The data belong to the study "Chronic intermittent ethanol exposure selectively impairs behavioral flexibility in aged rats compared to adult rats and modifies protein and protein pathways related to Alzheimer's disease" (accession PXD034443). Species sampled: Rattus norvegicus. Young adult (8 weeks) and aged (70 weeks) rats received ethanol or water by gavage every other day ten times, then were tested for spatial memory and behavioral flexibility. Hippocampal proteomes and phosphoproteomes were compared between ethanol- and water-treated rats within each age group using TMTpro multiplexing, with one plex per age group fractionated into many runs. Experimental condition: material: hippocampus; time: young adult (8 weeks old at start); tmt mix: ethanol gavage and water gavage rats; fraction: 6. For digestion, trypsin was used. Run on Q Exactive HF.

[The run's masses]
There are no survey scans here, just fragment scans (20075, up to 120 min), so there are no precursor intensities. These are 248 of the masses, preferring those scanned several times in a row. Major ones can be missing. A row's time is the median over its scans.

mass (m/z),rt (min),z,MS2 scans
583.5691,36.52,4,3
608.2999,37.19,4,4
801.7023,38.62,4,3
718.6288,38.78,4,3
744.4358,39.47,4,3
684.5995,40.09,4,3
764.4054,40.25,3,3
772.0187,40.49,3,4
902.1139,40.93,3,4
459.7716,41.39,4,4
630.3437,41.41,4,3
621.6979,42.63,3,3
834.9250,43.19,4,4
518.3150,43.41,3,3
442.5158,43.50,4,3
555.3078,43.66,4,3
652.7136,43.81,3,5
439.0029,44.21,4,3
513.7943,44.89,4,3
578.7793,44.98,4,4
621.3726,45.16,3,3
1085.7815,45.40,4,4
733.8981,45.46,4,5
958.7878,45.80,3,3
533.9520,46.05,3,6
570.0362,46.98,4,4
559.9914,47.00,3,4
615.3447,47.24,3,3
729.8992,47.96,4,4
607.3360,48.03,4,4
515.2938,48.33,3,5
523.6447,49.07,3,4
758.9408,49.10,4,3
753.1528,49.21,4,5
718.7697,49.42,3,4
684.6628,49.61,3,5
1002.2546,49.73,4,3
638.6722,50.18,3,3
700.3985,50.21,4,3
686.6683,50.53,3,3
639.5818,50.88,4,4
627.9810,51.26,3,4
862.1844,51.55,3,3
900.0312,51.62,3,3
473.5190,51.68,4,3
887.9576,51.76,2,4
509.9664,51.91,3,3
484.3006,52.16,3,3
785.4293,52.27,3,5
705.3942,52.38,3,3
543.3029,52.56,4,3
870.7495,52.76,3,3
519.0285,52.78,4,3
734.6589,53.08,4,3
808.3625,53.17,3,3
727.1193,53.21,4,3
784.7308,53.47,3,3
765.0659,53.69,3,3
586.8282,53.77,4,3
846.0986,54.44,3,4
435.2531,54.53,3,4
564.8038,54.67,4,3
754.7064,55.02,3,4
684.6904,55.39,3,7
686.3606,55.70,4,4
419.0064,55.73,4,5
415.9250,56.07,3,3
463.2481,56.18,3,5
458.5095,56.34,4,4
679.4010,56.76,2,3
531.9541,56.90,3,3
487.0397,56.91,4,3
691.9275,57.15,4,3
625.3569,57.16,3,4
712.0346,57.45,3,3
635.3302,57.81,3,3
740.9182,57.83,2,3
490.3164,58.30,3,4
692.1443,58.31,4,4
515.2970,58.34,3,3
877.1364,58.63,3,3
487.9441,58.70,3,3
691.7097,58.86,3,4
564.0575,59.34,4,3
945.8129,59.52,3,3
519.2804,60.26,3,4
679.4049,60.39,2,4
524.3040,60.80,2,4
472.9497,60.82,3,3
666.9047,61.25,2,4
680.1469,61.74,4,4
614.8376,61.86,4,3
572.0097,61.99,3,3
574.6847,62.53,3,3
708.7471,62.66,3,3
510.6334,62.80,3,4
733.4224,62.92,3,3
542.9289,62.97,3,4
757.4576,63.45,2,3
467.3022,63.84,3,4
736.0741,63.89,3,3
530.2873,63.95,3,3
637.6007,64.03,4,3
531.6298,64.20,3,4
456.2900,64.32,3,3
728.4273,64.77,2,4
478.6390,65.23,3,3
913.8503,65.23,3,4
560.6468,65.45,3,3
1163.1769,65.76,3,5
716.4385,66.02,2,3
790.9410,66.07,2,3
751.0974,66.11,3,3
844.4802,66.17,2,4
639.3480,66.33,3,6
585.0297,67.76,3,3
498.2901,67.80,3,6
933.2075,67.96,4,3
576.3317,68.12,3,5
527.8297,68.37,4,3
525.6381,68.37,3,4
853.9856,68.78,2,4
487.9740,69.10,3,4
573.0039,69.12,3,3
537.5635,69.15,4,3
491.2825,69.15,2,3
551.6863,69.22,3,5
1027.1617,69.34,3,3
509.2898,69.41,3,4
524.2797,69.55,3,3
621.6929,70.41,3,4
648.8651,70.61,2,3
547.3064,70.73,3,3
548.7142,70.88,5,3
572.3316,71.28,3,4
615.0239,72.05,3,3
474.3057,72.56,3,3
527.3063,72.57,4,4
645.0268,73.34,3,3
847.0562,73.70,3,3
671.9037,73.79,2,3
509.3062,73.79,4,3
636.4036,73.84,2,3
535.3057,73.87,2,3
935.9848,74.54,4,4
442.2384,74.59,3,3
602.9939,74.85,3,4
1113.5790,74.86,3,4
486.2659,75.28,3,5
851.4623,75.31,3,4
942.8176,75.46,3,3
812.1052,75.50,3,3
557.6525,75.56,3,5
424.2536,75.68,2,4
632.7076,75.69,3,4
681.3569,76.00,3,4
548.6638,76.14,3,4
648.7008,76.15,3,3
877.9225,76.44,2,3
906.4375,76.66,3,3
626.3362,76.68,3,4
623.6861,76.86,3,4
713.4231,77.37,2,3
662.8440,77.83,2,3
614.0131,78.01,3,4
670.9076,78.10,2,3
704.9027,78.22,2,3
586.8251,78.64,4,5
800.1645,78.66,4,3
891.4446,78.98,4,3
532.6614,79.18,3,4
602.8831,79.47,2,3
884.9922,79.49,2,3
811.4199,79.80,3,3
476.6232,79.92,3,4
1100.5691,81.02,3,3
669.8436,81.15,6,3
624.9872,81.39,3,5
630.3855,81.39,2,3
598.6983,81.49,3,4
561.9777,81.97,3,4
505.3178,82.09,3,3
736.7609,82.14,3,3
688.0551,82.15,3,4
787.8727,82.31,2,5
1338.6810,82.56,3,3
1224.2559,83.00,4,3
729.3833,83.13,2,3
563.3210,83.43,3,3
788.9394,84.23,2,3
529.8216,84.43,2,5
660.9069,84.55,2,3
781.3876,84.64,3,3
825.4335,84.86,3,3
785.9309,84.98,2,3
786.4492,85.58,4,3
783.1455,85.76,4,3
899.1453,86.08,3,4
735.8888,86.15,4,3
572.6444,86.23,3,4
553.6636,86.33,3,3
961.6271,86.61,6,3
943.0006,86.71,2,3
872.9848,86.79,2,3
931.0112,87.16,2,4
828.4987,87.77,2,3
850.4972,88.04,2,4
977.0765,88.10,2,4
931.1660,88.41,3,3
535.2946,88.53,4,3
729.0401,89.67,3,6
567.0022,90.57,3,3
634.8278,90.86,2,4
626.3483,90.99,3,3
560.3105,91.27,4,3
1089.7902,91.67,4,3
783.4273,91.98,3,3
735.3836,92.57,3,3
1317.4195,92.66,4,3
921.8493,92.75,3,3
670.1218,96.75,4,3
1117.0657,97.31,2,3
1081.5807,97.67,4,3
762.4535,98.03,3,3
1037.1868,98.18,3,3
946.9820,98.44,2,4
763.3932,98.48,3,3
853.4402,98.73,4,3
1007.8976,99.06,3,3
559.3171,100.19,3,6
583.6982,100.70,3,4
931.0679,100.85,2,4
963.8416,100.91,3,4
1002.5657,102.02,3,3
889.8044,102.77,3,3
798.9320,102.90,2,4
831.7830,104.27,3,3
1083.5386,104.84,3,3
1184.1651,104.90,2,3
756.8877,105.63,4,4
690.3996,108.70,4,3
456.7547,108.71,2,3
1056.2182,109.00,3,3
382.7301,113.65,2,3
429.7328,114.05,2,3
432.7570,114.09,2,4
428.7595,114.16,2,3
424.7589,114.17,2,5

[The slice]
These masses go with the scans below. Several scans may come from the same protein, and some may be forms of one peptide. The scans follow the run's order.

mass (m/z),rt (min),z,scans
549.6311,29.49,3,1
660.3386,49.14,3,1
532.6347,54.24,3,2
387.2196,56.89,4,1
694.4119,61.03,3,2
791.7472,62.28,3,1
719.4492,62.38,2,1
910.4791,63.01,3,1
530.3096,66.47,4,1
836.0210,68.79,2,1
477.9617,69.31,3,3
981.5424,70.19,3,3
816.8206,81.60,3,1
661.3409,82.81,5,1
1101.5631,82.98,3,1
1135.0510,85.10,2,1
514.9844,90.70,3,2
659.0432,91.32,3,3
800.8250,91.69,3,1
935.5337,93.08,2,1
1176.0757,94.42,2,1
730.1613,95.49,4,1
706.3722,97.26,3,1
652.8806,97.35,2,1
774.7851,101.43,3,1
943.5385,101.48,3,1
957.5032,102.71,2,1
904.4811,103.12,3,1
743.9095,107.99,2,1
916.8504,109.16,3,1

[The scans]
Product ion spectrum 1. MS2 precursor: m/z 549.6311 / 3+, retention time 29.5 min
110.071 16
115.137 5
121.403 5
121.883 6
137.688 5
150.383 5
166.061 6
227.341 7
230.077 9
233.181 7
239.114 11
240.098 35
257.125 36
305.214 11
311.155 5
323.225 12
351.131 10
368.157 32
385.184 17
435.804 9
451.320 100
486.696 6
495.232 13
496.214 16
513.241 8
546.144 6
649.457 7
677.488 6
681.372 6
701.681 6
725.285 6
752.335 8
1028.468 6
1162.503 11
Possible identities: {"QQQQQQNDVVK[+304.2071]": "near certain, 99%"}
From: Ras-related protein Rab-35 (Rab35, Q5U316)
Fragment annotation:
- y1, 451.320
- y3, 649.457
- b2, 257.125
- b3, 385.184
- b4, 513.241
- b2-H2O, 239.114
- b2-NH3, 240.098
- b3-NH3, 368.157
- b4-H2O, 495.232
- b4-NH3, 496.214
- b6-NH3, 752.335
- internal ND, 230.077
- intact tag, 305.214

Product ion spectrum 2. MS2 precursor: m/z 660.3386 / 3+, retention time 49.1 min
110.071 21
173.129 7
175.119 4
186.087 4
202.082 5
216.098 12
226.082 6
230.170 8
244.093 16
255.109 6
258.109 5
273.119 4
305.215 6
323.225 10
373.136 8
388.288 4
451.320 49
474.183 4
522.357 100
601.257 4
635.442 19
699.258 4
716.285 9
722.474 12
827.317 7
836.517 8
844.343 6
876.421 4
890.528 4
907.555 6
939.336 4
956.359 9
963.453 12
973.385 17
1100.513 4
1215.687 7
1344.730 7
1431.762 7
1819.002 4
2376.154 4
Possible identities: {"NEETNQQEVANSLAK[+304.2071]": "near certain, 99%"}
From: DnaJ heat shock protein family (Hsp40) member C13 (Dnajc13, A0A8I6AFJ7)
Fragment annotation:
- y1, 451.320
- y2, 522.357
- y3, 635.442
- y4, 722.474
- y5, 836.517
- y6, 907.555
- b2, 244.093
- b3, 373.136
- b4, 474.183
- b6, 716.285
- b7, 844.343
- b8, 973.385
- y6-NH3, 890.528
- b2-H2O, 226.082
- b6-NH3, 699.258
- b7-NH3, 827.317
- b8-NH3, 956.359
- a2, 216.098
- internal AN, 186.087
- internal NS, 202.082
- internal ANS-H2O, 255.109
- internal QE, 258.109
- internal ANS, 273.119
- intact tag, 305.215

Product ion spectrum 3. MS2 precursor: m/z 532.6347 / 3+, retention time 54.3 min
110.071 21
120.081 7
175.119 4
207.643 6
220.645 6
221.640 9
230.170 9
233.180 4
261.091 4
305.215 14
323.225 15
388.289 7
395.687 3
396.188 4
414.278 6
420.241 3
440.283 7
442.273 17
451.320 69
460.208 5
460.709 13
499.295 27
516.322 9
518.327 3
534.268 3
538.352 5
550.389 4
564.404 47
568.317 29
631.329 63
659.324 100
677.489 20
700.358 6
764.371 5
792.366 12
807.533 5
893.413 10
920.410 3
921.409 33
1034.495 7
Possible identities: {"[+304.2071]-HGC[+57.0215]MELLK[+304.2071]": "near certain, 99%"}
From: Contactin-associated protein 1 (Cntnap1, P97846)
Fragment annotation:
- y1, 451.320
- y2, 564.404
- y3, 677.489
- b1, 442.273
- b1++, 221.640
- b2, 499.295
- b3, 659.324
- b4++, 395.687
- b5++, 460.208
- a1, 414.278
- a3, 631.329
- internal ME, 261.091
- Imm-H, 110.071
- intact tag, 305.215

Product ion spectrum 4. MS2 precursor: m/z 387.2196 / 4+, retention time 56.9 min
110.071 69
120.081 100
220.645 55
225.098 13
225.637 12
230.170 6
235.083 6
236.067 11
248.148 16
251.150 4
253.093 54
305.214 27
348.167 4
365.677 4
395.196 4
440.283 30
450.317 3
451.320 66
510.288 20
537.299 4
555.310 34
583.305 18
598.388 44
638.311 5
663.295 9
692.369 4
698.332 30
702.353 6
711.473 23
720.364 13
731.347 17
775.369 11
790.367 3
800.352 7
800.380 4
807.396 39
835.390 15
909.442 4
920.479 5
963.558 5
Possible identities: {"[+304.2071]-DYDHLFK[+304.2071]": "near certain, 99%"}
From: Ras-related protein Rab-35 (Rab35, Q5U316)
Fragment annotation:
- y1, 451.320
- y2, 598.388
- y3, 711.473
- y5, 963.558
- b2, 583.305
- b3, 698.332
- b4, 835.390
- a2, 555.310
- a4, 807.396
- internal DH-CO, 225.098
- internal HL, 251.150
- internal DH, 253.093
- Imm-H, 110.071
- Imm-F, 120.081
- intact tag, 305.214

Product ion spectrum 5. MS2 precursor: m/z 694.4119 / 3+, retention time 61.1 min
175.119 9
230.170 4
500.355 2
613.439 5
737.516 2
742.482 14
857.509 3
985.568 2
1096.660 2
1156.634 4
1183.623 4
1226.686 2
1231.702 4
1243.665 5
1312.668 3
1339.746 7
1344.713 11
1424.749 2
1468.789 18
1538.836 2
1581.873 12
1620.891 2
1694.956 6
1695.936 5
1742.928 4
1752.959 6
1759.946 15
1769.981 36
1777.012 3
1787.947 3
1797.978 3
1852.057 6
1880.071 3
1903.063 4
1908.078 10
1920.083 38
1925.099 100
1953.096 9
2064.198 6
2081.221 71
Possible identities: {"[+304.2071]-K[+304.2071]TSGNQDEILVIR": "near certain, 99%"}
From: Dynamin-1 (Dnm1, P21575)
Fragment annotation:
- y1, 175.119
- y4, 500.355
- y5, 613.439
- y6, 742.482
- y7, 857.509
- y8, 985.568
- y10, 1156.634
- y11, 1243.665
- y12, 1344.713
- b1, 737.516
- b5, 1096.660
- b7, 1339.746
- b8, 1468.789
- b9, 1581.873
- b10, 1694.956
- b11-NH3, 1777.012
- precursor, 2081.221

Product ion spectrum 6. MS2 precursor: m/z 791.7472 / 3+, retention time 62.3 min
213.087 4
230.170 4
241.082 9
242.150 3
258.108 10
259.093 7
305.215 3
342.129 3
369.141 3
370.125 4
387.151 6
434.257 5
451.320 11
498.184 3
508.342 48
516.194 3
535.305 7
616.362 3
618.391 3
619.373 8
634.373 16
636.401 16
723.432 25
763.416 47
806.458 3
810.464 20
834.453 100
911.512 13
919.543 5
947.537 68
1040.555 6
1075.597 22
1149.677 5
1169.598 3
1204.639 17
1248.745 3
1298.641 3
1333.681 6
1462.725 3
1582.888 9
Possible identities: {"[+304.2071]-ETVEAIQEEETSSQGK[+304.2071]": "near certain, 99%"}
From: Dedicator of cytokinesis 11 (Dock11, A0A0G2JV16)
Fragment annotation:
- y1, 451.320
- y2, 508.342
- y3, 636.401
- y4, 723.432
- y5, 810.464
- y6, 911.512
- y7, 1040.555
- y8, 1169.598
- y9, 1298.641
- b1, 434.257
- b2, 535.305
- b3, 634.373
- b4, 763.416
- b5, 834.453
- b6, 947.537
- b7, 1075.597
- b8, 1204.639
- b9, 1333.681
- b10, 1462.725
- y3-H2O, 618.391
- y3-NH3, 619.373
- b3-H2O, 616.362
- a5, 806.458
- a6, 919.543
- internal EE-H2O, 241.082
- internal IQ, 242.150
- internal QE, 258.108
- internal EE, 259.093
- internal QEE-H2O, 369.141
- internal QEE, 387.151
- internal QEEE, 516.194
- intact tag, 305.215

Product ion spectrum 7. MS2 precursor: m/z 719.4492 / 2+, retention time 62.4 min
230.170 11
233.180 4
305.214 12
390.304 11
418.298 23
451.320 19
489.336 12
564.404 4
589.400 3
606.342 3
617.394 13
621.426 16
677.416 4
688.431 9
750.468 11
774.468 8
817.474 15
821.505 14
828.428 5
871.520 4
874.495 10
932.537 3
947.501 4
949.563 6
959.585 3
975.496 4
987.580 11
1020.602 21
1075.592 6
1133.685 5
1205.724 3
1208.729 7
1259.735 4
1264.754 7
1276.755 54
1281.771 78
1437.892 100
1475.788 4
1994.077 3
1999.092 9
Possible identities: {"[+304.2071]-IAQAEGLK[+304.2071]": "near certain, 99%"}
From: Histidine triad nucleotide binding protein 2 (Hint2, D4AB01)
Fragment annotation:
- y1, 451.320
- y2, 564.404
- y3, 621.426
- y4, 750.468
- y5, 821.505
- y6, 949.563
- y7, 1020.602
- b1, 418.298
- b2, 489.336
- b3, 617.394
- b4, 688.431
- b5, 817.474
- b6, 874.495
- b7, 987.580
- y6-NH3, 932.537
- a1, 390.304
- a3, 589.400
- a7, 959.585
- precursor, 1437.892
- intact tag, 305.214

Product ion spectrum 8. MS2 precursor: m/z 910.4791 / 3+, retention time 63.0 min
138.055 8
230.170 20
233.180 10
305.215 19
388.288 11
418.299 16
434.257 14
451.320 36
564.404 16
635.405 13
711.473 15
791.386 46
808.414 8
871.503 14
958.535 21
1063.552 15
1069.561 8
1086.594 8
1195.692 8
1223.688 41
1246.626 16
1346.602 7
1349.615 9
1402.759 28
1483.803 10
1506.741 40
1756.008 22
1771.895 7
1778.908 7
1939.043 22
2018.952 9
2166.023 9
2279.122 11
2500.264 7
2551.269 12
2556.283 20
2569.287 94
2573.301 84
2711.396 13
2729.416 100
Possible identities: {"[+304.2071]-EQNDK[+304.2071]PYC[+57.0215]QSC[+57.0215]FLK[+304.2071]": "near certain, 99%"}
From: Paxillin (Pxn, Q66H76)
Fragment annotation:
- y1, 451.320
- y2, 564.404
- y3, 711.473
- y4, 871.503
- y5, 958.535
- y6, 1086.594
- y7, 1246.626
- y9, 1506.741
- y10, 1939.043
- b1, 434.257
- b4, 791.386
- b5, 1223.688
- b7, 1483.803
- b9, 1771.895
- b11, 2018.952
- b12, 2166.023
- b13, 2279.122
- y6-NH3, 1069.561
- a5, 1195.692
- precursor, 2729.416
- intact tag, 305.215

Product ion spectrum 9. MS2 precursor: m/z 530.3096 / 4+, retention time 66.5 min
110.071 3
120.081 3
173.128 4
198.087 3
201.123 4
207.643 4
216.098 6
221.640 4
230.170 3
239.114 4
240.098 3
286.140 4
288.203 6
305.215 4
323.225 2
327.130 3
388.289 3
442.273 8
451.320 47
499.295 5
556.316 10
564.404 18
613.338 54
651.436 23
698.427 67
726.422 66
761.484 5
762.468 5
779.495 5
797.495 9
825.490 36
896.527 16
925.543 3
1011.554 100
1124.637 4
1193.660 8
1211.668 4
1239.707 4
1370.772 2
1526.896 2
Possible identities: {"[+304.2071]-HGGGIVADLSQQSLK[+304.2071]": "near certain, 99%"}
From: Protein phosphatase 1 regulatory subunit 7 (Ppp1r7, Q5HZV9)
Fragment annotation:
- y1, 451.320
- y2, 564.404
- y3, 651.436
- y4, 779.495
- b1, 442.273
- b1++, 221.640
- b2, 499.295
- b3, 556.316
- b4, 613.338
- b5, 726.422
- b6, 825.490
- b7, 896.527
- b8, 1011.554
- b9, 1124.637
- b10, 1211.668
- y4-H2O, 761.484
- y4-NH3, 762.468
- b10-H2O, 1193.660
- a5, 698.427
- a6, 797.495
- internal LS-CO, 173.128
- internal SQ-H2O, 198.087
- internal LS, 201.123
- internal SQ, 216.098
- internal VAD, 286.140
- Imm-H, 110.071
- intact tag, 305.215

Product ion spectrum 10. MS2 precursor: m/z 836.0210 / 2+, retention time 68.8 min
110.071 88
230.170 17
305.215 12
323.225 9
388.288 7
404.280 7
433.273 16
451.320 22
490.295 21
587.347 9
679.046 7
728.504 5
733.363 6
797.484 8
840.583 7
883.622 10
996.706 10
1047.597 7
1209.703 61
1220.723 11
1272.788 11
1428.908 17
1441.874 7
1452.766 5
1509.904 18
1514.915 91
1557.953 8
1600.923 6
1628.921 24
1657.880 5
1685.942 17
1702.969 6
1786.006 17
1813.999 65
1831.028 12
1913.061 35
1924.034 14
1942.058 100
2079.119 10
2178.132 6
Possible identities: {"IEGFEVLK[+304.2071]K[+304.2071]": "very likely, 90%"}
From: Protein phosphatase 1 regulatory subunit 7 (Ppp1r7, Q5HZV9)
Fragment annotation:
- y1, 451.320
- y2, 883.622
- y3, 996.706
- y7, 1428.908
- y8, 1557.953
- b8, 1220.723
- intact tag, 305.215

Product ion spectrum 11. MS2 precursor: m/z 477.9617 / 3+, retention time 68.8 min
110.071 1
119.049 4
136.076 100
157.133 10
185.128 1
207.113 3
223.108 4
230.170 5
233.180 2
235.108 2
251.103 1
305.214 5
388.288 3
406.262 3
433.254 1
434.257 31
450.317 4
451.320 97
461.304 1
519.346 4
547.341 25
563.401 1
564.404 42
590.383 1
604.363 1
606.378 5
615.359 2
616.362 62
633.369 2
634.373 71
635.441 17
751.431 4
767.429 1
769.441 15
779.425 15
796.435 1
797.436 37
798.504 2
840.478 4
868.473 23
Possible identities: {"[+304.2071]-EISYAIK[+304.2071]": "near certain, 99%"}
From: Dynamin-1 (Dnm1, P21575) (or a close relative)
Fragment annotation:
- y1, 451.320
- y2, 564.404
- y3, 635.441
- y4, 798.504
- b1, 434.257
- b2, 547.341
- b3, 634.373
- b4, 797.436
- b5, 868.473
- b3-H2O, 616.362
- b4-H2O, 779.425
- a1, 406.262
- a2, 519.346
- a3, 606.378
- a4, 769.441
- a5, 840.478
- internal AI-CO, 157.133
- internal AI, 185.128
- internal YA-CO, 207.113
- internal SY-CO, 223.108
- internal YA, 235.108
- internal SY, 251.103
- Imm-Y, 136.076
- intact tag, 305.214

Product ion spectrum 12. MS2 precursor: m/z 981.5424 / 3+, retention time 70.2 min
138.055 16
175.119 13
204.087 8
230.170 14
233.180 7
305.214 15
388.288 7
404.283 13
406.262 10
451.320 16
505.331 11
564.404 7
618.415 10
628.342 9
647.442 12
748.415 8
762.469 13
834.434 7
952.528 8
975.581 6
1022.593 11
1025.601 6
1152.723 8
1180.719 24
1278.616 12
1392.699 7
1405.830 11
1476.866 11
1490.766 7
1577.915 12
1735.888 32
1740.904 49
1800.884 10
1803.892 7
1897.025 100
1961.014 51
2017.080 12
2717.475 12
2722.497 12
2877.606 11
Possible identities: {"[+304.2071]-VSEQK[+304.2071]PQATYYNVDM[+15.9949]LK[+304.2071]": "near certain, 99%"}
From: SH3-containing GRB2-like protein 3-interacting protein 1 (Sgip1, P0DJJ3)
Fragment annotation:
- y1, 451.320
- y2, 564.404
- b1, 404.283
- b4, 748.415
- b5, 1180.719
- b7, 1405.830
- b8, 1476.866
- b9, 1577.915
- b11++, 952.528
- y3-CH4SO, 647.442
- y4-CH4SO, 762.469
- y6-CH4SO, 975.581
- a5, 1152.723
- intact tag, 305.214

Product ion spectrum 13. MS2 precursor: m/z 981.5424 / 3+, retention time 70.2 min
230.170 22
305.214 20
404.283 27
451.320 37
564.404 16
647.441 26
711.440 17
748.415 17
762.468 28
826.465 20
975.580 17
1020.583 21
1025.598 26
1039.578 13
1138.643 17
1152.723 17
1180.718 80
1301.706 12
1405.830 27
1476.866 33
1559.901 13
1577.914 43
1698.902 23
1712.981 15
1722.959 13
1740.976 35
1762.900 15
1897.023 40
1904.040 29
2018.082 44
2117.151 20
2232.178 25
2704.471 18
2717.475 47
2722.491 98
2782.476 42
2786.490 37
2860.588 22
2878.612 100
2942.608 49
The same precursor as scan 12 and at about the same time. Shared peaks include scan 12's b1, b4, b5, b7, b8, b9, y1 and y2.
Possible identities: {"[+304.2071]-VSEQK[+304.2071]PQATYYNVDM[+15.9949]LK[+304.2071]": "near certain, 99%"}
From: SH3-containing GRB2-like protein 3-interacting protein 1 (Sgip1, P0DJJ3)
Fragment annotation:
- y1, 451.320
- y2, 564.404
- y3, 711.440
- y4, 826.465
- y6, 1039.578
- y12, 1762.900
- b1, 404.283
- b4, 748.415
- b5, 1180.718
- b7, 1405.830
- b8, 1476.866
- b9, 1577.914
- b10, 1740.976
- b11, 1904.040
- b12, 2018.082
- b13, 2117.151
- b14, 2232.178
- y3-CH4SO, 647.441
- y4-CH4SO, 762.468
- y6-CH4SO, 975.580
- y7-CH4SO, 1138.643
- y8-CH4SO, 1301.706
- y12-CH4SO, 1698.902
- b9-H2O, 1559.901
- b10-H2O, 1722.959
- a5, 1152.723
- a10, 1712.981
- precursor, 2942.608
- intact tag, 305.214

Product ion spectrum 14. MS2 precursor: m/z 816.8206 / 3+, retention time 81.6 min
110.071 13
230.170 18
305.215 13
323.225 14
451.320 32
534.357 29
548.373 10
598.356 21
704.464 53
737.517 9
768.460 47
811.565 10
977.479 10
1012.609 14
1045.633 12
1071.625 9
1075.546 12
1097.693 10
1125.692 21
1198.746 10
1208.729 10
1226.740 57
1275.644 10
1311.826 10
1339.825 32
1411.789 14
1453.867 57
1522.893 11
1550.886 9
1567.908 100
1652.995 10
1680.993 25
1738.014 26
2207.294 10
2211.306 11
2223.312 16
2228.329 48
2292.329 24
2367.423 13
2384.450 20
Possible identities: {"[+304.2071]-K[+304.2071]GW[+31.9898]LTINNIGIM[+15.9949]K[+304.2071]": "very likely, 90%"}
From: Dynamin-1 (Dnm1, P21575)
Fragment annotation:
- y1, 451.320
- y2, 598.356
- y4, 768.460
- b1, 737.517
- b3, 1012.609
- b4, 1125.692
- b5, 1226.740
- b6, 1339.825
- b7, 1453.867
- b8, 1567.908
- b9, 1680.993
- b10, 1738.014
- y2-CH4SO, 534.357
- y4-CH4SO, 704.464
- y7-CH4SO, 1045.633
- b5-H2O, 1208.729
- b8-NH3, 1550.886
- a4, 1097.693
- a5, 1198.746
- a6, 1311.826
- a9, 1652.995
- intact tag, 305.215

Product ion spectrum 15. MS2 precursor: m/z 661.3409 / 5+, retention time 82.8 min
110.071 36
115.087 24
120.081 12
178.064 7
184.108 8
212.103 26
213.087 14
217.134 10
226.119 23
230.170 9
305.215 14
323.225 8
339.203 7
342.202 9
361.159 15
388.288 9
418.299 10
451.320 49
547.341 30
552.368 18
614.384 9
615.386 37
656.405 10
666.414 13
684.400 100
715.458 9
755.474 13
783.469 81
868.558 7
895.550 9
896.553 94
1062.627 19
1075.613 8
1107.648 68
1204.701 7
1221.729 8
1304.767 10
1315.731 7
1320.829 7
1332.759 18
Possible identities: {"[+304.2071]-LEHVLPNPQLLC[+57.0215]C[+57.0215]DNTQNDANTK[+304.2071]": "near certain, 99%"}
From: SH3-containing GRB2-like protein 3-interacting protein 1 (Sgip1, P0DJJ3)
Fragment annotation:
- y1, 451.320
- y2, 552.368
- y3, 666.414
- b1, 418.299
- b2, 547.341
- b3, 684.400
- b4, 783.469
- b5, 896.553
- b7, 1107.648
- b8, 1204.701
- b9, 1332.759
- b9-NH3, 1315.731
- a3, 656.405
- a4, 755.474
- a5, 868.558
- a9, 1304.767
- internal PN-CO, 184.108
- internal PN, 212.103
- internal PQ, 226.119
- internal PQL, 339.203
- Imm-H, 110.071
- intact tag, 305.215

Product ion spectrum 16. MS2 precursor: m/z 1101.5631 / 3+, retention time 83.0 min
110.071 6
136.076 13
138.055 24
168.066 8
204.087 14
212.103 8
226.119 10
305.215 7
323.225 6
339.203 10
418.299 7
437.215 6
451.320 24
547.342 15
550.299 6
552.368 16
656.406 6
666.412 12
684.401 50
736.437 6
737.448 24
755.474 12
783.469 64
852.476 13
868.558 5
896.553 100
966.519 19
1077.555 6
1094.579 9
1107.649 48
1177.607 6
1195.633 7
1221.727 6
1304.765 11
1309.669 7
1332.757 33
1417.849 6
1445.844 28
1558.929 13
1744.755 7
The same neutral mass as scan 15, in a different charge state and at about the same time. Recurring here: scan 15's b3, b4, b5, b7, b9, y1, y2 and y3.
Possible identities: {"[+304.2071]-LEHVLPNPQLLC[+57.0215]C[+57.0215]DNTQNDANTK[+304.2071]": "near certain, 99%"}
From: SH3-containing GRB2-like protein 3-interacting protein 1 (Sgip1, P0DJJ3)
Fragment annotation:
- y1, 451.320
- y2, 552.368
- y3, 666.412
- y4, 737.448
- y5, 852.476
- y6, 966.519
- y7, 1094.579
- y8, 1195.633
- y9, 1309.669
- y12, 1744.755
- b1, 418.299
- b2, 547.342
- b3, 684.401
- b4, 783.469
- b5, 896.553
- b7, 1107.649
- b9, 1332.757
- b10, 1445.844
- b11, 1558.929
- y7-NH3, 1077.555
- y8-H2O, 1177.607
- a3, 656.406
- a4, 755.474
- a5, 868.558
- a9, 1304.765
- a10, 1417.849
- internal PN, 212.103
- internal PQ, 226.119
- internal PQL, 339.203
- internal PNPQ, 437.215
- internal PNPQL, 550.299
- Imm-H, 110.071
- intact tag, 305.215

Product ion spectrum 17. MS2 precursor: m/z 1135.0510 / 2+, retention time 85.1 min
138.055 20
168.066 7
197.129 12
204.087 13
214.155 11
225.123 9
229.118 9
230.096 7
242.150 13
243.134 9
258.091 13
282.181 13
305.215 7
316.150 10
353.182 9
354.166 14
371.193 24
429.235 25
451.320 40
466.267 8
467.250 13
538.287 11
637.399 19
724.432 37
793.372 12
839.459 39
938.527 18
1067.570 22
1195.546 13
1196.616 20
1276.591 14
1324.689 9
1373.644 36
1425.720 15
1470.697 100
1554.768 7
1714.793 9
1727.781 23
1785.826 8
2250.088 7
Possible identities: {"QLELAC[+57.0215]ETQEEVDSWK[+304.2071]": "near certain, 99%"}
From: Dynamin-1 (Dnm1, P21575)
Fragment annotation:
- y1, 451.320
- y2, 637.399
- y3, 724.432
- y4, 839.459
- y5, 938.527
- y6, 1067.570
- y7, 1196.616
- y9, 1425.720
- y10, 1554.768
- y11, 1714.793
- y12, 1785.826
- b2, 242.150
- b3, 371.193
- b2-NH3, 225.123
- b3-H2O, 353.182
- b3-NH3, 354.166
- b4-H2O, 466.267
- b4-NH3, 467.250
- b5-NH3, 538.287
- a2, 214.155
- internal EV, 229.118
- internal LE, 243.134
- intact tag, 305.215

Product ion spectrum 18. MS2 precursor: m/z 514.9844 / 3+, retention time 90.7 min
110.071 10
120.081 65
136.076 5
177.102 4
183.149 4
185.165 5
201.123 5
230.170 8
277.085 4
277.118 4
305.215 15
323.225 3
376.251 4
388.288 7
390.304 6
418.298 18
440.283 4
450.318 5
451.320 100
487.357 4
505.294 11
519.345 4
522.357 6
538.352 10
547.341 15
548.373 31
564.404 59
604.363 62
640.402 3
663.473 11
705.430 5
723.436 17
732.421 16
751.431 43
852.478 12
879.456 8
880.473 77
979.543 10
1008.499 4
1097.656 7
Possible identities: {"[+304.2071]-IEGFEVLK[+304.2071]": "near certain, 99%"}
From: Protein phosphatase 1 regulatory subunit 7 (Ppp1r7, Q5HZV9)
Fragment annotation:
- y1, 451.320
- y2, 564.404
- y3, 663.473
- b1, 418.298
- b2, 547.341
- b3, 604.363
- b4, 751.431
- b5, 880.473
- b6, 979.543
- a1, 390.304
- a2, 519.345
- a4, 723.436
- a5, 852.478
- internal FE, 277.118
- Imm-F, 120.081
- intact tag, 305.215

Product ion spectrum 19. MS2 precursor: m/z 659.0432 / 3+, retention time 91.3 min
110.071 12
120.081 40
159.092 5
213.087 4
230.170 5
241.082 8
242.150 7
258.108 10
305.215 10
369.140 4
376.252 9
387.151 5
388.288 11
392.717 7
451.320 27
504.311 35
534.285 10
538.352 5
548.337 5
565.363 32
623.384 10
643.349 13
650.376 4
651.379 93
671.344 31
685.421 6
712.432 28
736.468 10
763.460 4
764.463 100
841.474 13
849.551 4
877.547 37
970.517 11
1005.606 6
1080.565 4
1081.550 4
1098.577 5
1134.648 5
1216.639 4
Possible identities: {"[+304.2071]-AQFLIQEEFNK[+304.2071]": "near certain, 99%"}
From: Ubiquitin carboxyl-terminal hydrolase 25 (Usp25, A0A8I5ZPF8)
Fragment annotation:
- y1, 451.320
- y2, 565.363
- y3, 712.432
- y4, 841.474
- y5, 970.517
- y6, 1098.577
- b1, 376.252
- b2, 504.311
- b3, 651.379
- b4, 764.463
- b5, 877.547
- b6, 1005.606
- b7, 1134.648
- y2-NH3, 548.337
- y6-H2O, 1080.565
- y6-NH3, 1081.550
- a3, 623.384
- a4, 736.468
- a5, 849.551
- internal IQ, 242.150
- internal QE, 258.108
- internal QEE-H2O, 369.140
- internal QEE, 387.151
- Imm-F, 120.081
- intact tag, 305.215

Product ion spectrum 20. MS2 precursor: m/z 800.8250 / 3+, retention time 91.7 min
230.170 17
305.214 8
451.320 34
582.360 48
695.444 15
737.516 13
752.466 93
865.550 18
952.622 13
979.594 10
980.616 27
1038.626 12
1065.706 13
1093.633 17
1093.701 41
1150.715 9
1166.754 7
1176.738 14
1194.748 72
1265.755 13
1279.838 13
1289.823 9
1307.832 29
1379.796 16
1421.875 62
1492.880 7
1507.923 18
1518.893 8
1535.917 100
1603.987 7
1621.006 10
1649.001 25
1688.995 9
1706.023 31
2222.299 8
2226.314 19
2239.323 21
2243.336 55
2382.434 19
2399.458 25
Possible identities: {"[+304.2071]-K[+304.2071]GWLTINNIGIMK[+304.2071]": "near certain, 99%"}
From: Dynamin-1 (Dnm1, P21575)
Fragment annotation:
- y1, 451.320
- y2, 582.360
- y3, 695.444
- y4, 752.466
- y5, 865.550
- y6, 979.594
- y7, 1093.633
- b1, 737.516
- b3, 980.616
- b4, 1093.701
- b5, 1194.748
- b6, 1307.832
- b7, 1421.875
- b8, 1535.917
- b9, 1649.001
- b10, 1706.023
- b5-H2O, 1176.738
- b6-H2O, 1289.823
- b8-NH3, 1518.893
- b10-NH3, 1688.995
- a3, 952.622
- a4, 1065.706
- a5, 1166.754
- a6, 1279.838
- a8, 1507.923
- a9, 1621.006
- intact tag, 305.214

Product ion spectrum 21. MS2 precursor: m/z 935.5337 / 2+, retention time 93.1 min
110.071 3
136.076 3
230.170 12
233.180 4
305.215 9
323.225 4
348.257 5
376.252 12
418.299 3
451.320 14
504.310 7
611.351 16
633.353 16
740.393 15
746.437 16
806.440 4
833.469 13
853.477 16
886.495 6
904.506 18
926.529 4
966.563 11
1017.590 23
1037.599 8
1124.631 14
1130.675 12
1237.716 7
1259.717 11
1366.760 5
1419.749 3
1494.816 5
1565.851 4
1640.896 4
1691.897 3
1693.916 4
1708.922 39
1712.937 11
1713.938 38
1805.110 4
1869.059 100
Possible identities: {"[+304.2071]-AQELSALLEC[+57.0215]K[+304.2071]": "near certain, 99%"}
From: Haloacid dehalogenase like hydrolase domain containing 5 (Hdhd5, D3ZQB6)
Fragment annotation:
- y1, 451.320
- y2, 611.351
- y3, 740.393
- y4, 853.477
- y5, 966.563
- y6, 1037.599
- y7, 1124.631
- y8, 1237.716
- y9, 1366.760
- y10, 1494.816
- b1, 376.252
- b2, 504.310
- b3, 633.353
- b4, 746.437
- b5, 833.469
- b6, 904.506
- b7, 1017.590
- b8, 1130.675
- b9, 1259.717
- b10, 1419.749
- b6-H2O, 886.495
- a1, 348.257
- precursor-H2O++, 926.529
- intact tag, 305.215

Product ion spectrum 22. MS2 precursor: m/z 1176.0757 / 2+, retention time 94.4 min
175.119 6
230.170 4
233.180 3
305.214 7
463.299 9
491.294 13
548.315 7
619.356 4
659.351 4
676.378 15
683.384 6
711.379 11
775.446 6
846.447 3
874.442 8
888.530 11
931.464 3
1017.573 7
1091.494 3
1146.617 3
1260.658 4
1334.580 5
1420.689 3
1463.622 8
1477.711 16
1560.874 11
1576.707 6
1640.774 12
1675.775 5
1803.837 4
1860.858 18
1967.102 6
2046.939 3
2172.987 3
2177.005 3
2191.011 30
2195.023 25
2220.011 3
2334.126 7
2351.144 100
Possible identities: {"[+304.2071]-WGYYGC[+57.0215]NEELVGPLYAR": "near certain, 99%"}
From: Contactin-associated protein 1 (Cntnap1, P97846)
Fragment annotation:
- y1, 175.119
- y5, 619.356
- y6, 676.378
- y7, 775.446
- y8, 888.530
- y9, 1017.573
- y10, 1146.617
- y11, 1260.658
- y12, 1420.689
- y13, 1477.711
- y14, 1640.774
- y15, 1803.837
- y16, 1860.858
- b1, 491.294
- b2, 548.315
- b3, 711.379
- b4, 874.442
- b5, 931.464
- b6, 1091.494
- b8, 1334.580
- b9, 1463.622
- b10, 1576.707
- b11, 1675.775
- y6-NH3, 659.351
- a1, 463.299
- a3, 683.384
- a4, 846.447
- precursor, 2351.144
- intact tag, 305.214

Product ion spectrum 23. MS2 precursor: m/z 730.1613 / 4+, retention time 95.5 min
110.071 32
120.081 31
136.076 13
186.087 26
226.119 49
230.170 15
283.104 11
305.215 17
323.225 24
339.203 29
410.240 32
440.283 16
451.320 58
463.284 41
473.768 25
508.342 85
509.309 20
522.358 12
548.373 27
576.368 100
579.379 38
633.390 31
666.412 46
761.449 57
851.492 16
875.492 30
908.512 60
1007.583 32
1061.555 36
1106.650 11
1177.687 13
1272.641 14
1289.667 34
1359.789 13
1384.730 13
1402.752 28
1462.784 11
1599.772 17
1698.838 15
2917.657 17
Possible identities: {"[+304.2071]-SAIGQNADLDLPQIAVVGGQSAGK[+304.2071]": "near certain, 99%"}
From: Dynamin-1 (Dnm1, P21575)
Fragment annotation:
- y1, 451.320
- y2, 508.342
- y3, 579.379
- y4, 666.412
- y6, 851.492
- y7, 908.512
- y8, 1007.583
- y9, 1106.650
- y10, 1177.687
- b2, 463.284
- b3, 576.368
- b4, 633.390
- b5, 761.449
- b6, 875.492
- b8, 1061.555
- b10, 1289.667
- b11, 1402.752
- b10-NH3, 1272.641
- b11-H2O, 1384.730
- a3, 548.373
- internal GQ, 186.087
- internal PQ, 226.119
- internal LPQ, 339.203
- internal PQIA, 410.240
- internal PQIAV, 509.309
- intact tag, 305.215

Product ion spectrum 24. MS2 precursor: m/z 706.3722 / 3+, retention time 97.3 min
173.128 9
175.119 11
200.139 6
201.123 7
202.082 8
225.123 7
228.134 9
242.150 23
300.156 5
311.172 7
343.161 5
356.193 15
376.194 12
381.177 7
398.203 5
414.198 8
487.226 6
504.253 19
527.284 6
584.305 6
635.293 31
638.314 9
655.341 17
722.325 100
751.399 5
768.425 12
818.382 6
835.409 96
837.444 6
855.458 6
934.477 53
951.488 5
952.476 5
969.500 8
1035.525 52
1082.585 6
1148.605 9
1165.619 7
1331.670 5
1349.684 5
Possible identities: {"LQNLDALSNLTVLSMQSNR": "near certain, 99%"}
From: Protein phosphatase 1 regulatory subunit 7 (Ppp1r7, Q5HZV9)
Fragment annotation:
- y1, 175.119
- y3, 376.194
- y4, 504.253
- y5, 635.293
- y6, 722.325
- y7, 835.409
- y8, 934.477
- y9, 1035.525
- y10, 1148.605
- y12, 1349.684
- b2, 242.150
- b3, 356.193
- b5, 584.305
- b6, 655.341
- b7, 768.425
- b8, 855.458
- b9, 969.500
- b10, 1082.585
- y4-NH3, 487.226
- y7-NH3, 818.382
- y12-H2O, 1331.670
- b2-NH3, 225.123
- b6-NH3, 638.314
- b7-NH3, 751.399
- b8-H2O, 837.444
- b9-H2O, 951.488
- b9-NH3, 952.476
- b11-H2O, 1165.619
- internal LS-CO, 173.128
- internal NL-CO, 200.139
- internal LS, 201.123
- internal SN, 202.082
- internal NL, 228.134
- internal LDA, 300.156
- internal NLD, 343.161
- internal NLDA, 414.198

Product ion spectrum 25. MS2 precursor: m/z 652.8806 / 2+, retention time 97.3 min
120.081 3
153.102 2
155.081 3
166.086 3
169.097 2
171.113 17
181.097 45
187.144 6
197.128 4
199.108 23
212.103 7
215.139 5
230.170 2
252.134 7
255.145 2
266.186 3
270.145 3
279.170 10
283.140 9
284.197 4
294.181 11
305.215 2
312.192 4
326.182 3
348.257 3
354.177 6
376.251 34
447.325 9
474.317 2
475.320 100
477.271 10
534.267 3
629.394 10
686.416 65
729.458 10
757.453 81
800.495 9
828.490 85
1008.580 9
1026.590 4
Possible identities: {"[+304.2071]-AVPGGAAPTIF": "near certain, 99%"}
From: Histidine triad nucleotide binding protein 2 (Hint2, D4AB01)
Fragment annotation:
- y1, 166.086
- y2, 279.170
- y4, 477.271
- b1, 376.251
- b2, 475.320
- b4, 629.394
- b5, 686.416
- b6, 757.453
- b7, 828.490
- b9, 1026.590
- b9-H2O, 1008.580
- a1, 348.257
- a2, 447.325
- a6, 729.458
- a7, 800.495
- internal PG, 155.081
- internal AP, 169.097
- internal PT-CO, 171.113
- internal PT-H2O, 181.097
- internal TI-CO, 187.144
- internal VP, 197.128
- internal PT, 199.108
- internal PGG, 212.103
- internal TI, 215.139
- internal APT-H2O, 252.134
- internal APT, 270.145
- internal PGGA, 283.140
- internal PTI-H2O, 294.181
- internal PTI, 312.192
- internal PGGAA, 354.177
- Imm-F, 120.081
- intact tag, 305.215

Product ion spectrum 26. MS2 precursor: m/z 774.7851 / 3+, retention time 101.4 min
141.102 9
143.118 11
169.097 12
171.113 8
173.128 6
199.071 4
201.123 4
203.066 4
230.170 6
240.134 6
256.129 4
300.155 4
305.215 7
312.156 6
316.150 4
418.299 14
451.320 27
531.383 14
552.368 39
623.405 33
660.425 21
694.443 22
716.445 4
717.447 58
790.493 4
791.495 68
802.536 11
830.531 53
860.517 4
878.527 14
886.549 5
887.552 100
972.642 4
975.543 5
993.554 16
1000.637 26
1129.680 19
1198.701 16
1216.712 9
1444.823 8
Possible identities: {"[+304.2071]-LLEGIGLESLDSPAATK[+304.2071]": "near certain, 99%"}
From: DnaJ heat shock protein family (Hsp40) member C13 (Dnajc13, A0A8I6AFJ7)
Fragment annotation:
- y1, 451.320
- y2, 552.368
- y3, 623.405
- y4, 694.443
- y5, 791.495
- y6, 878.527
- y7, 993.554
- b1, 418.299
- b2, 531.383
- b3, 660.425
- b4, 717.447
- b5, 830.531
- b6, 887.552
- b7, 1000.637
- b8, 1129.680
- b9, 1216.712
- b11, 1444.823
- y6-H2O, 860.517
- y7-H2O, 975.543
- b9-H2O, 1198.701
- a5, 802.536
- a7, 972.642
- internal PA-CO, 141.102
- internal GI-CO, 143.118
- internal PA, 169.097
- internal GI, 171.113
- internal SL-CO, 173.128
- internal SL, 201.123
- internal DS, 203.066
- internal PAA, 240.134
- internal SPA, 256.129
- internal LEG, 300.155
- internal SLD, 316.150
- intact tag, 305.215

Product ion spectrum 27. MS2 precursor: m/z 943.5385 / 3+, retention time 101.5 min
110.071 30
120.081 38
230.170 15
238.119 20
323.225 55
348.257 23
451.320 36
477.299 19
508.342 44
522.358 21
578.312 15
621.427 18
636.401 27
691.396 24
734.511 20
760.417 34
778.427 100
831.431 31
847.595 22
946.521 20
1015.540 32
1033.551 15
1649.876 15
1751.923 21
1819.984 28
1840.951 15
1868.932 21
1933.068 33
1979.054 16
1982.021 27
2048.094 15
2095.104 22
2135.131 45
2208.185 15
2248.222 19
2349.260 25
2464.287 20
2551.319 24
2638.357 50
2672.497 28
Possible identities: {"[+304.2071]-ISQAEEDDQQLLGHLLLVAK[+304.2071]": "very likely, 90%"}
From: Histidine triad nucleotide binding protein 2 (Hint2, D4AB01)
Fragment annotation:
- y1, 451.320
- y2, 522.358
- y3, 621.427
- y4, 734.511
- y5, 847.595
- b14, 1868.932
- b15, 1982.021
- b16, 2095.104
- b17, 2208.185
- a14, 1840.951
- Imm-H, 110.071

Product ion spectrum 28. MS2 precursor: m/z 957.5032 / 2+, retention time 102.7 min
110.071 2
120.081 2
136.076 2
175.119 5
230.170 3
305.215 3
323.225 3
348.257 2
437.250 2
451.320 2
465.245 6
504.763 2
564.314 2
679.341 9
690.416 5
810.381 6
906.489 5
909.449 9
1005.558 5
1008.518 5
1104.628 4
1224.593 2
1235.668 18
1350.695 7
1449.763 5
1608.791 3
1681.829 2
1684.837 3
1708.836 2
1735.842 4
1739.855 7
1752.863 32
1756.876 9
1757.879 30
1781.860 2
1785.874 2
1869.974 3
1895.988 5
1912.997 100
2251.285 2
Possible identities: {"[+304.2071]-C[+57.0215]VDMVVSELTSTIR": "near certain, 99%"}
From: Dynamin-1 (Dnm1, P21575)
Fragment annotation:
- y1, 175.119
- y6, 690.416
- y8, 906.489
- y9, 1005.558
- y10, 1104.628
- y11, 1235.668
- y12, 1350.695
- y13, 1449.763
- b1, 465.245
- b2, 564.314
- b3, 679.341
- b4, 810.381
- b5, 909.449
- b6, 1008.518
- b8, 1224.593
- b12-H2O, 1608.791
- a1, 437.250
- intact tag, 305.215

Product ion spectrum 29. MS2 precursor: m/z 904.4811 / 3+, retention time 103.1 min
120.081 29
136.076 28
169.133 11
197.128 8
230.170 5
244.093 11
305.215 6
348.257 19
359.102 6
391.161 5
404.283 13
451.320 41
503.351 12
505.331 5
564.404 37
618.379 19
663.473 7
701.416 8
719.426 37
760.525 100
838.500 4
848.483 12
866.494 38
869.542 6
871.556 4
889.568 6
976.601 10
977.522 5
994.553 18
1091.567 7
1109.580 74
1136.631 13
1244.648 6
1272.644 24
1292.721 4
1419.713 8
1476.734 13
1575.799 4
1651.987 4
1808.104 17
Possible identities: {"[+304.2071]-VVDTFQDYFGVC[+57.0215]SEPVIK[+304.2071]": "near certain, 99%"}
From: AP-3 complex subunit mu-2 (Ap3m2, P53678)
Fragment annotation:
- y1, 451.320
- y2, 564.404
- y3, 663.473
- y4, 760.525
- y5, 889.568
- y6, 976.601
- y7, 1136.631
- y9, 1292.721
- b1, 404.283
- b2, 503.351
- b3, 618.379
- b4, 719.426
- b5, 866.494
- b6, 994.553
- b7, 1109.580
- b8, 1272.644
- b9, 1419.713
- b10, 1476.734
- b11, 1575.799
- y5-H2O, 871.556
- b4-H2O, 701.416
- b5-H2O, 848.483
- b6-NH3, 977.522
- b7-H2O, 1091.567
- a5, 838.500
- a8, 1244.648
- internal PV-CO, 169.133
- internal PV, 197.128
- internal QD, 244.093
- internal FQD, 391.161
- Imm-F, 120.081
- Imm-Y, 136.076
- intact tag, 305.215

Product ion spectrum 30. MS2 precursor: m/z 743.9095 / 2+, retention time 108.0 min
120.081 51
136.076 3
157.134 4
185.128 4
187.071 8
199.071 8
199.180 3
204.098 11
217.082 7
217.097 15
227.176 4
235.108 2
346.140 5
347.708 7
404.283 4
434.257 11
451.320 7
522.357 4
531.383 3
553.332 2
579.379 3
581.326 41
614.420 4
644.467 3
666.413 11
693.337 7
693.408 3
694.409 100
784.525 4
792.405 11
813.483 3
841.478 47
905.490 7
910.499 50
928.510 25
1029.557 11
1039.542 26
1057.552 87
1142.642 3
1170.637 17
Possible identities: {"[+304.2071]-EFIFSELLAN": "near certain, 99%"}
From: Dynamin-1 (Dnm1, P21575)
Fragment annotation:
- y2, 204.098
- b1, 434.257
- b2, 581.326
- b3, 694.409
- b4, 841.478
- b5, 928.510
- b6, 1057.552
- b7, 1170.637
- y2-NH3, 187.071
- b5-H2O, 910.499
- b6-H2O, 1039.542
- a2, 553.332
- a3, 666.413
- a4, 813.483
- a6, 1029.557
- a7, 1142.642
- internal LA-CO, 157.134
- internal LA, 185.128
- internal SE-H2O, 199.071
- internal LL-CO, 199.180
- internal SE, 217.082
- internal FS-H2O, 217.097
- internal LL, 227.176
- internal FS, 235.108
- Imm-F, 120.081

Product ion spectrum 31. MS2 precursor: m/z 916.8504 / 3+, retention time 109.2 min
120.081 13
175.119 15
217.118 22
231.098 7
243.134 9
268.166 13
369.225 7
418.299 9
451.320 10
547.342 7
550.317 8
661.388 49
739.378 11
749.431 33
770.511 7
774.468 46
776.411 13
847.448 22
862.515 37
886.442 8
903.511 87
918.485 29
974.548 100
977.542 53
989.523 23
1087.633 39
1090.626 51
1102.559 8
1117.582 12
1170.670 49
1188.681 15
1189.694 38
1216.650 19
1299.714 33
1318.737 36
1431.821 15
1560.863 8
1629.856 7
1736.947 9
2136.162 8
Possible identities: {"[+304.2071]-IENLEALTELEVLDISFNLLR": "near certain, 99%"}
From: Protein phosphatase 1 regulatory subunit 7 (Ppp1r7, Q5HZV9)
Fragment annotation:
- y1, 175.119
- y6, 749.431
- y7, 862.515
- y8, 977.542
- y9, 1090.626
- y10, 1189.694
- y11, 1318.737
- y12, 1431.821
- y13, 1560.863
- b1, 418.299
- b2, 547.342
- b3, 661.388
- b4, 774.468
- b5, 903.511
- b6, 974.548
- b7, 1087.633
- b8, 1188.681
- b8-H2O, 1170.670
- b9-H2O, 1299.714
- internal TE, 231.098
- internal LE, 243.134
- Imm-F, 120.081

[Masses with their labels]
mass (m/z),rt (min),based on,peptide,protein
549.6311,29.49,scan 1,QQQQQQNDVVK[+304.2071],Rab35
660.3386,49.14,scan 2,NEETNQQEVANSLAK[+304.2071],Dnajc13
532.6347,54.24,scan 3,[+304.2071]-HGC[+57.0215]MELLK[+304.2071],Cntnap1
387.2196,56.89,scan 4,[+304.2071]-DYDHLFK[+304.2071],Rab35
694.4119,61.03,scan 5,[+304.2071]-K[+304.2071]TSGNQDEILVIR,Dnm1
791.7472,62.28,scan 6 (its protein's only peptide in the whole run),[+304.2071]-ETVEAIQEEETSSQGK[+304.2071],Dock11 (rests on one peptide)
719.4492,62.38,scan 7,[+304.2071]-IAQAEGLK[+304.2071],Hint2
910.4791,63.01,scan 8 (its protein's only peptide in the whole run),[+304.2071]-EQNDK[+304.2071]PYC[+57.0215]QSC[+57.0215]FLK[+304.2071],Pxn (rests on one peptide)
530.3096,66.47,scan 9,[+304.2071]-HGGGIVADLSQQSLK[+304.2071],Ppp1r7
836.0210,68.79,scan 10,IEGFEVLK[+304.2071]K[+304.2071],Ppp1r7
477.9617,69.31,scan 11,[+304.2071]-EISYAIK[+304.2071],Dnm1 (or a close relative)
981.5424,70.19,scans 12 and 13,[+304.2071]-VSEQK[+304.2071]PQATYYNVDM[+15.9949]LK[+304.2071],Sgip1
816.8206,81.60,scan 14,[+304.2071]-K[+304.2071]GW[+31.9898]LTINNIGIM[+15.9949]K[+304.2071],Dnm1
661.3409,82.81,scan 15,[+304.2071]-LEHVLPNPQLLC[+57.0215]C[+57.0215]DNTQNDANTK[+304.2071],Sgip1
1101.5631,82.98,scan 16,[+304.2071]-LEHVLPNPQLLC[+57.0215]C[+57.0215]DNTQNDANTK[+304.2071],Sgip1
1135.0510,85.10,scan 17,QLELAC[+57.0215]ETQEEVDSWK[+304.2071],Dnm1
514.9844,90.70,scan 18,[+304.2071]-IEGFEVLK[+304.2071],Ppp1r7
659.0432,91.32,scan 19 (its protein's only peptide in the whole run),[+304.2071]-AQFLIQEEFNK[+304.2071],Usp25 (rests on one peptide)
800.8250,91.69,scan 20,[+304.2071]-K[+304.2071]GWLTINNIGIMK[+304.2071],Dnm1
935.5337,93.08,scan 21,[+304.2071]-AQELSALLEC[+57.0215]K[+304.2071],Hdhd5
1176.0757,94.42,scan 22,[+304.2071]-WGYYGC[+57.0215]NEELVGPLYAR,Cntnap1
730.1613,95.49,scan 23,[+304.2071]-SAIGQNADLDLPQIAVVGGQSAGK[+304.2071],Dnm1
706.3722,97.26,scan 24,LQNLDALSNLTVLSMQSNR,Ppp1r7
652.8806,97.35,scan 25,[+304.2071]-AVPGGAAPTIF,Hint2
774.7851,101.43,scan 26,[+304.2071]-LLEGIGLESLDSPAATK[+304.2071],Dnajc13
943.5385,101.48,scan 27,[+304.2071]-ISQAEEDDQQLLGHLLLVAK[+304.2071],Hint2
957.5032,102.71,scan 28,[+304.2071]-C[+57.0215]VDMVVSELTSTIR,Dnm1
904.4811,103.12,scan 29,[+304.2071]-VVDTFQDYFGVC[+57.0215]SEPVIK[+304.2071],Ap3m2
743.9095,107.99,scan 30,[+304.2071]-EFIFSELLAN,Dnm1
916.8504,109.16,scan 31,[+304.2071]-IENLEALTELEVLDISFNLLR,Ppp1r7

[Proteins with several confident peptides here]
- Scans 1 and 4: 2 peptides of Ras-related protein Rab-35 (Rab35, Q5U316). These scans cover residues 4-10 and 179-189 of its 201 residues.
- Scans 2 and 26: 2 peptides of DnaJ heat shock protein family (Hsp40) member C13 (Dnajc13, A0A8I6AFJ7). These scans cover residues 1574-1588 and 2148-2164 of its 2251 residues.
- Scans 3 and 22: 2 peptides of Contactin-associated protein 1 (Cntnap1, P97846). These scans cover residues 21-37 and 505-512 of its 1381 residues.
- Scans 5, 11, 14, 17, 20, 23, 28 and 30: 7 peptides of Dynamin-1 (Dnm1, P21575). These scans cover residues 21-44, 387-393, 427-440, 510-535, 602-617 and 695-704 of its 864 residues. 1 of the peptides could also come from a close relative.
- Scans 7, 25 and 27: 3 peptides of Histidine triad nucleotide binding protein 2 (Hint2, D4AB01). These scans cover residues 72-82, 126-145 and 147-154 of its 189 residues.
- Scans 9, 10, 18, 24 and 31: 5 peptides of Protein phosphatase 1 regulatory subunit 7 (Ppp1r7, Q5HZV9). These scans cover residues 35-49, 91-99, 135-155 and 223-241 of its 360 residues.
- Scans 12, 13, 15 and 16: 2 peptides of SH3-containing GRB2-like protein 3-interacting protein 1 (Sgip1, P0DJJ3). These scans cover residues 620-642 and 658-674 of its 827 residues.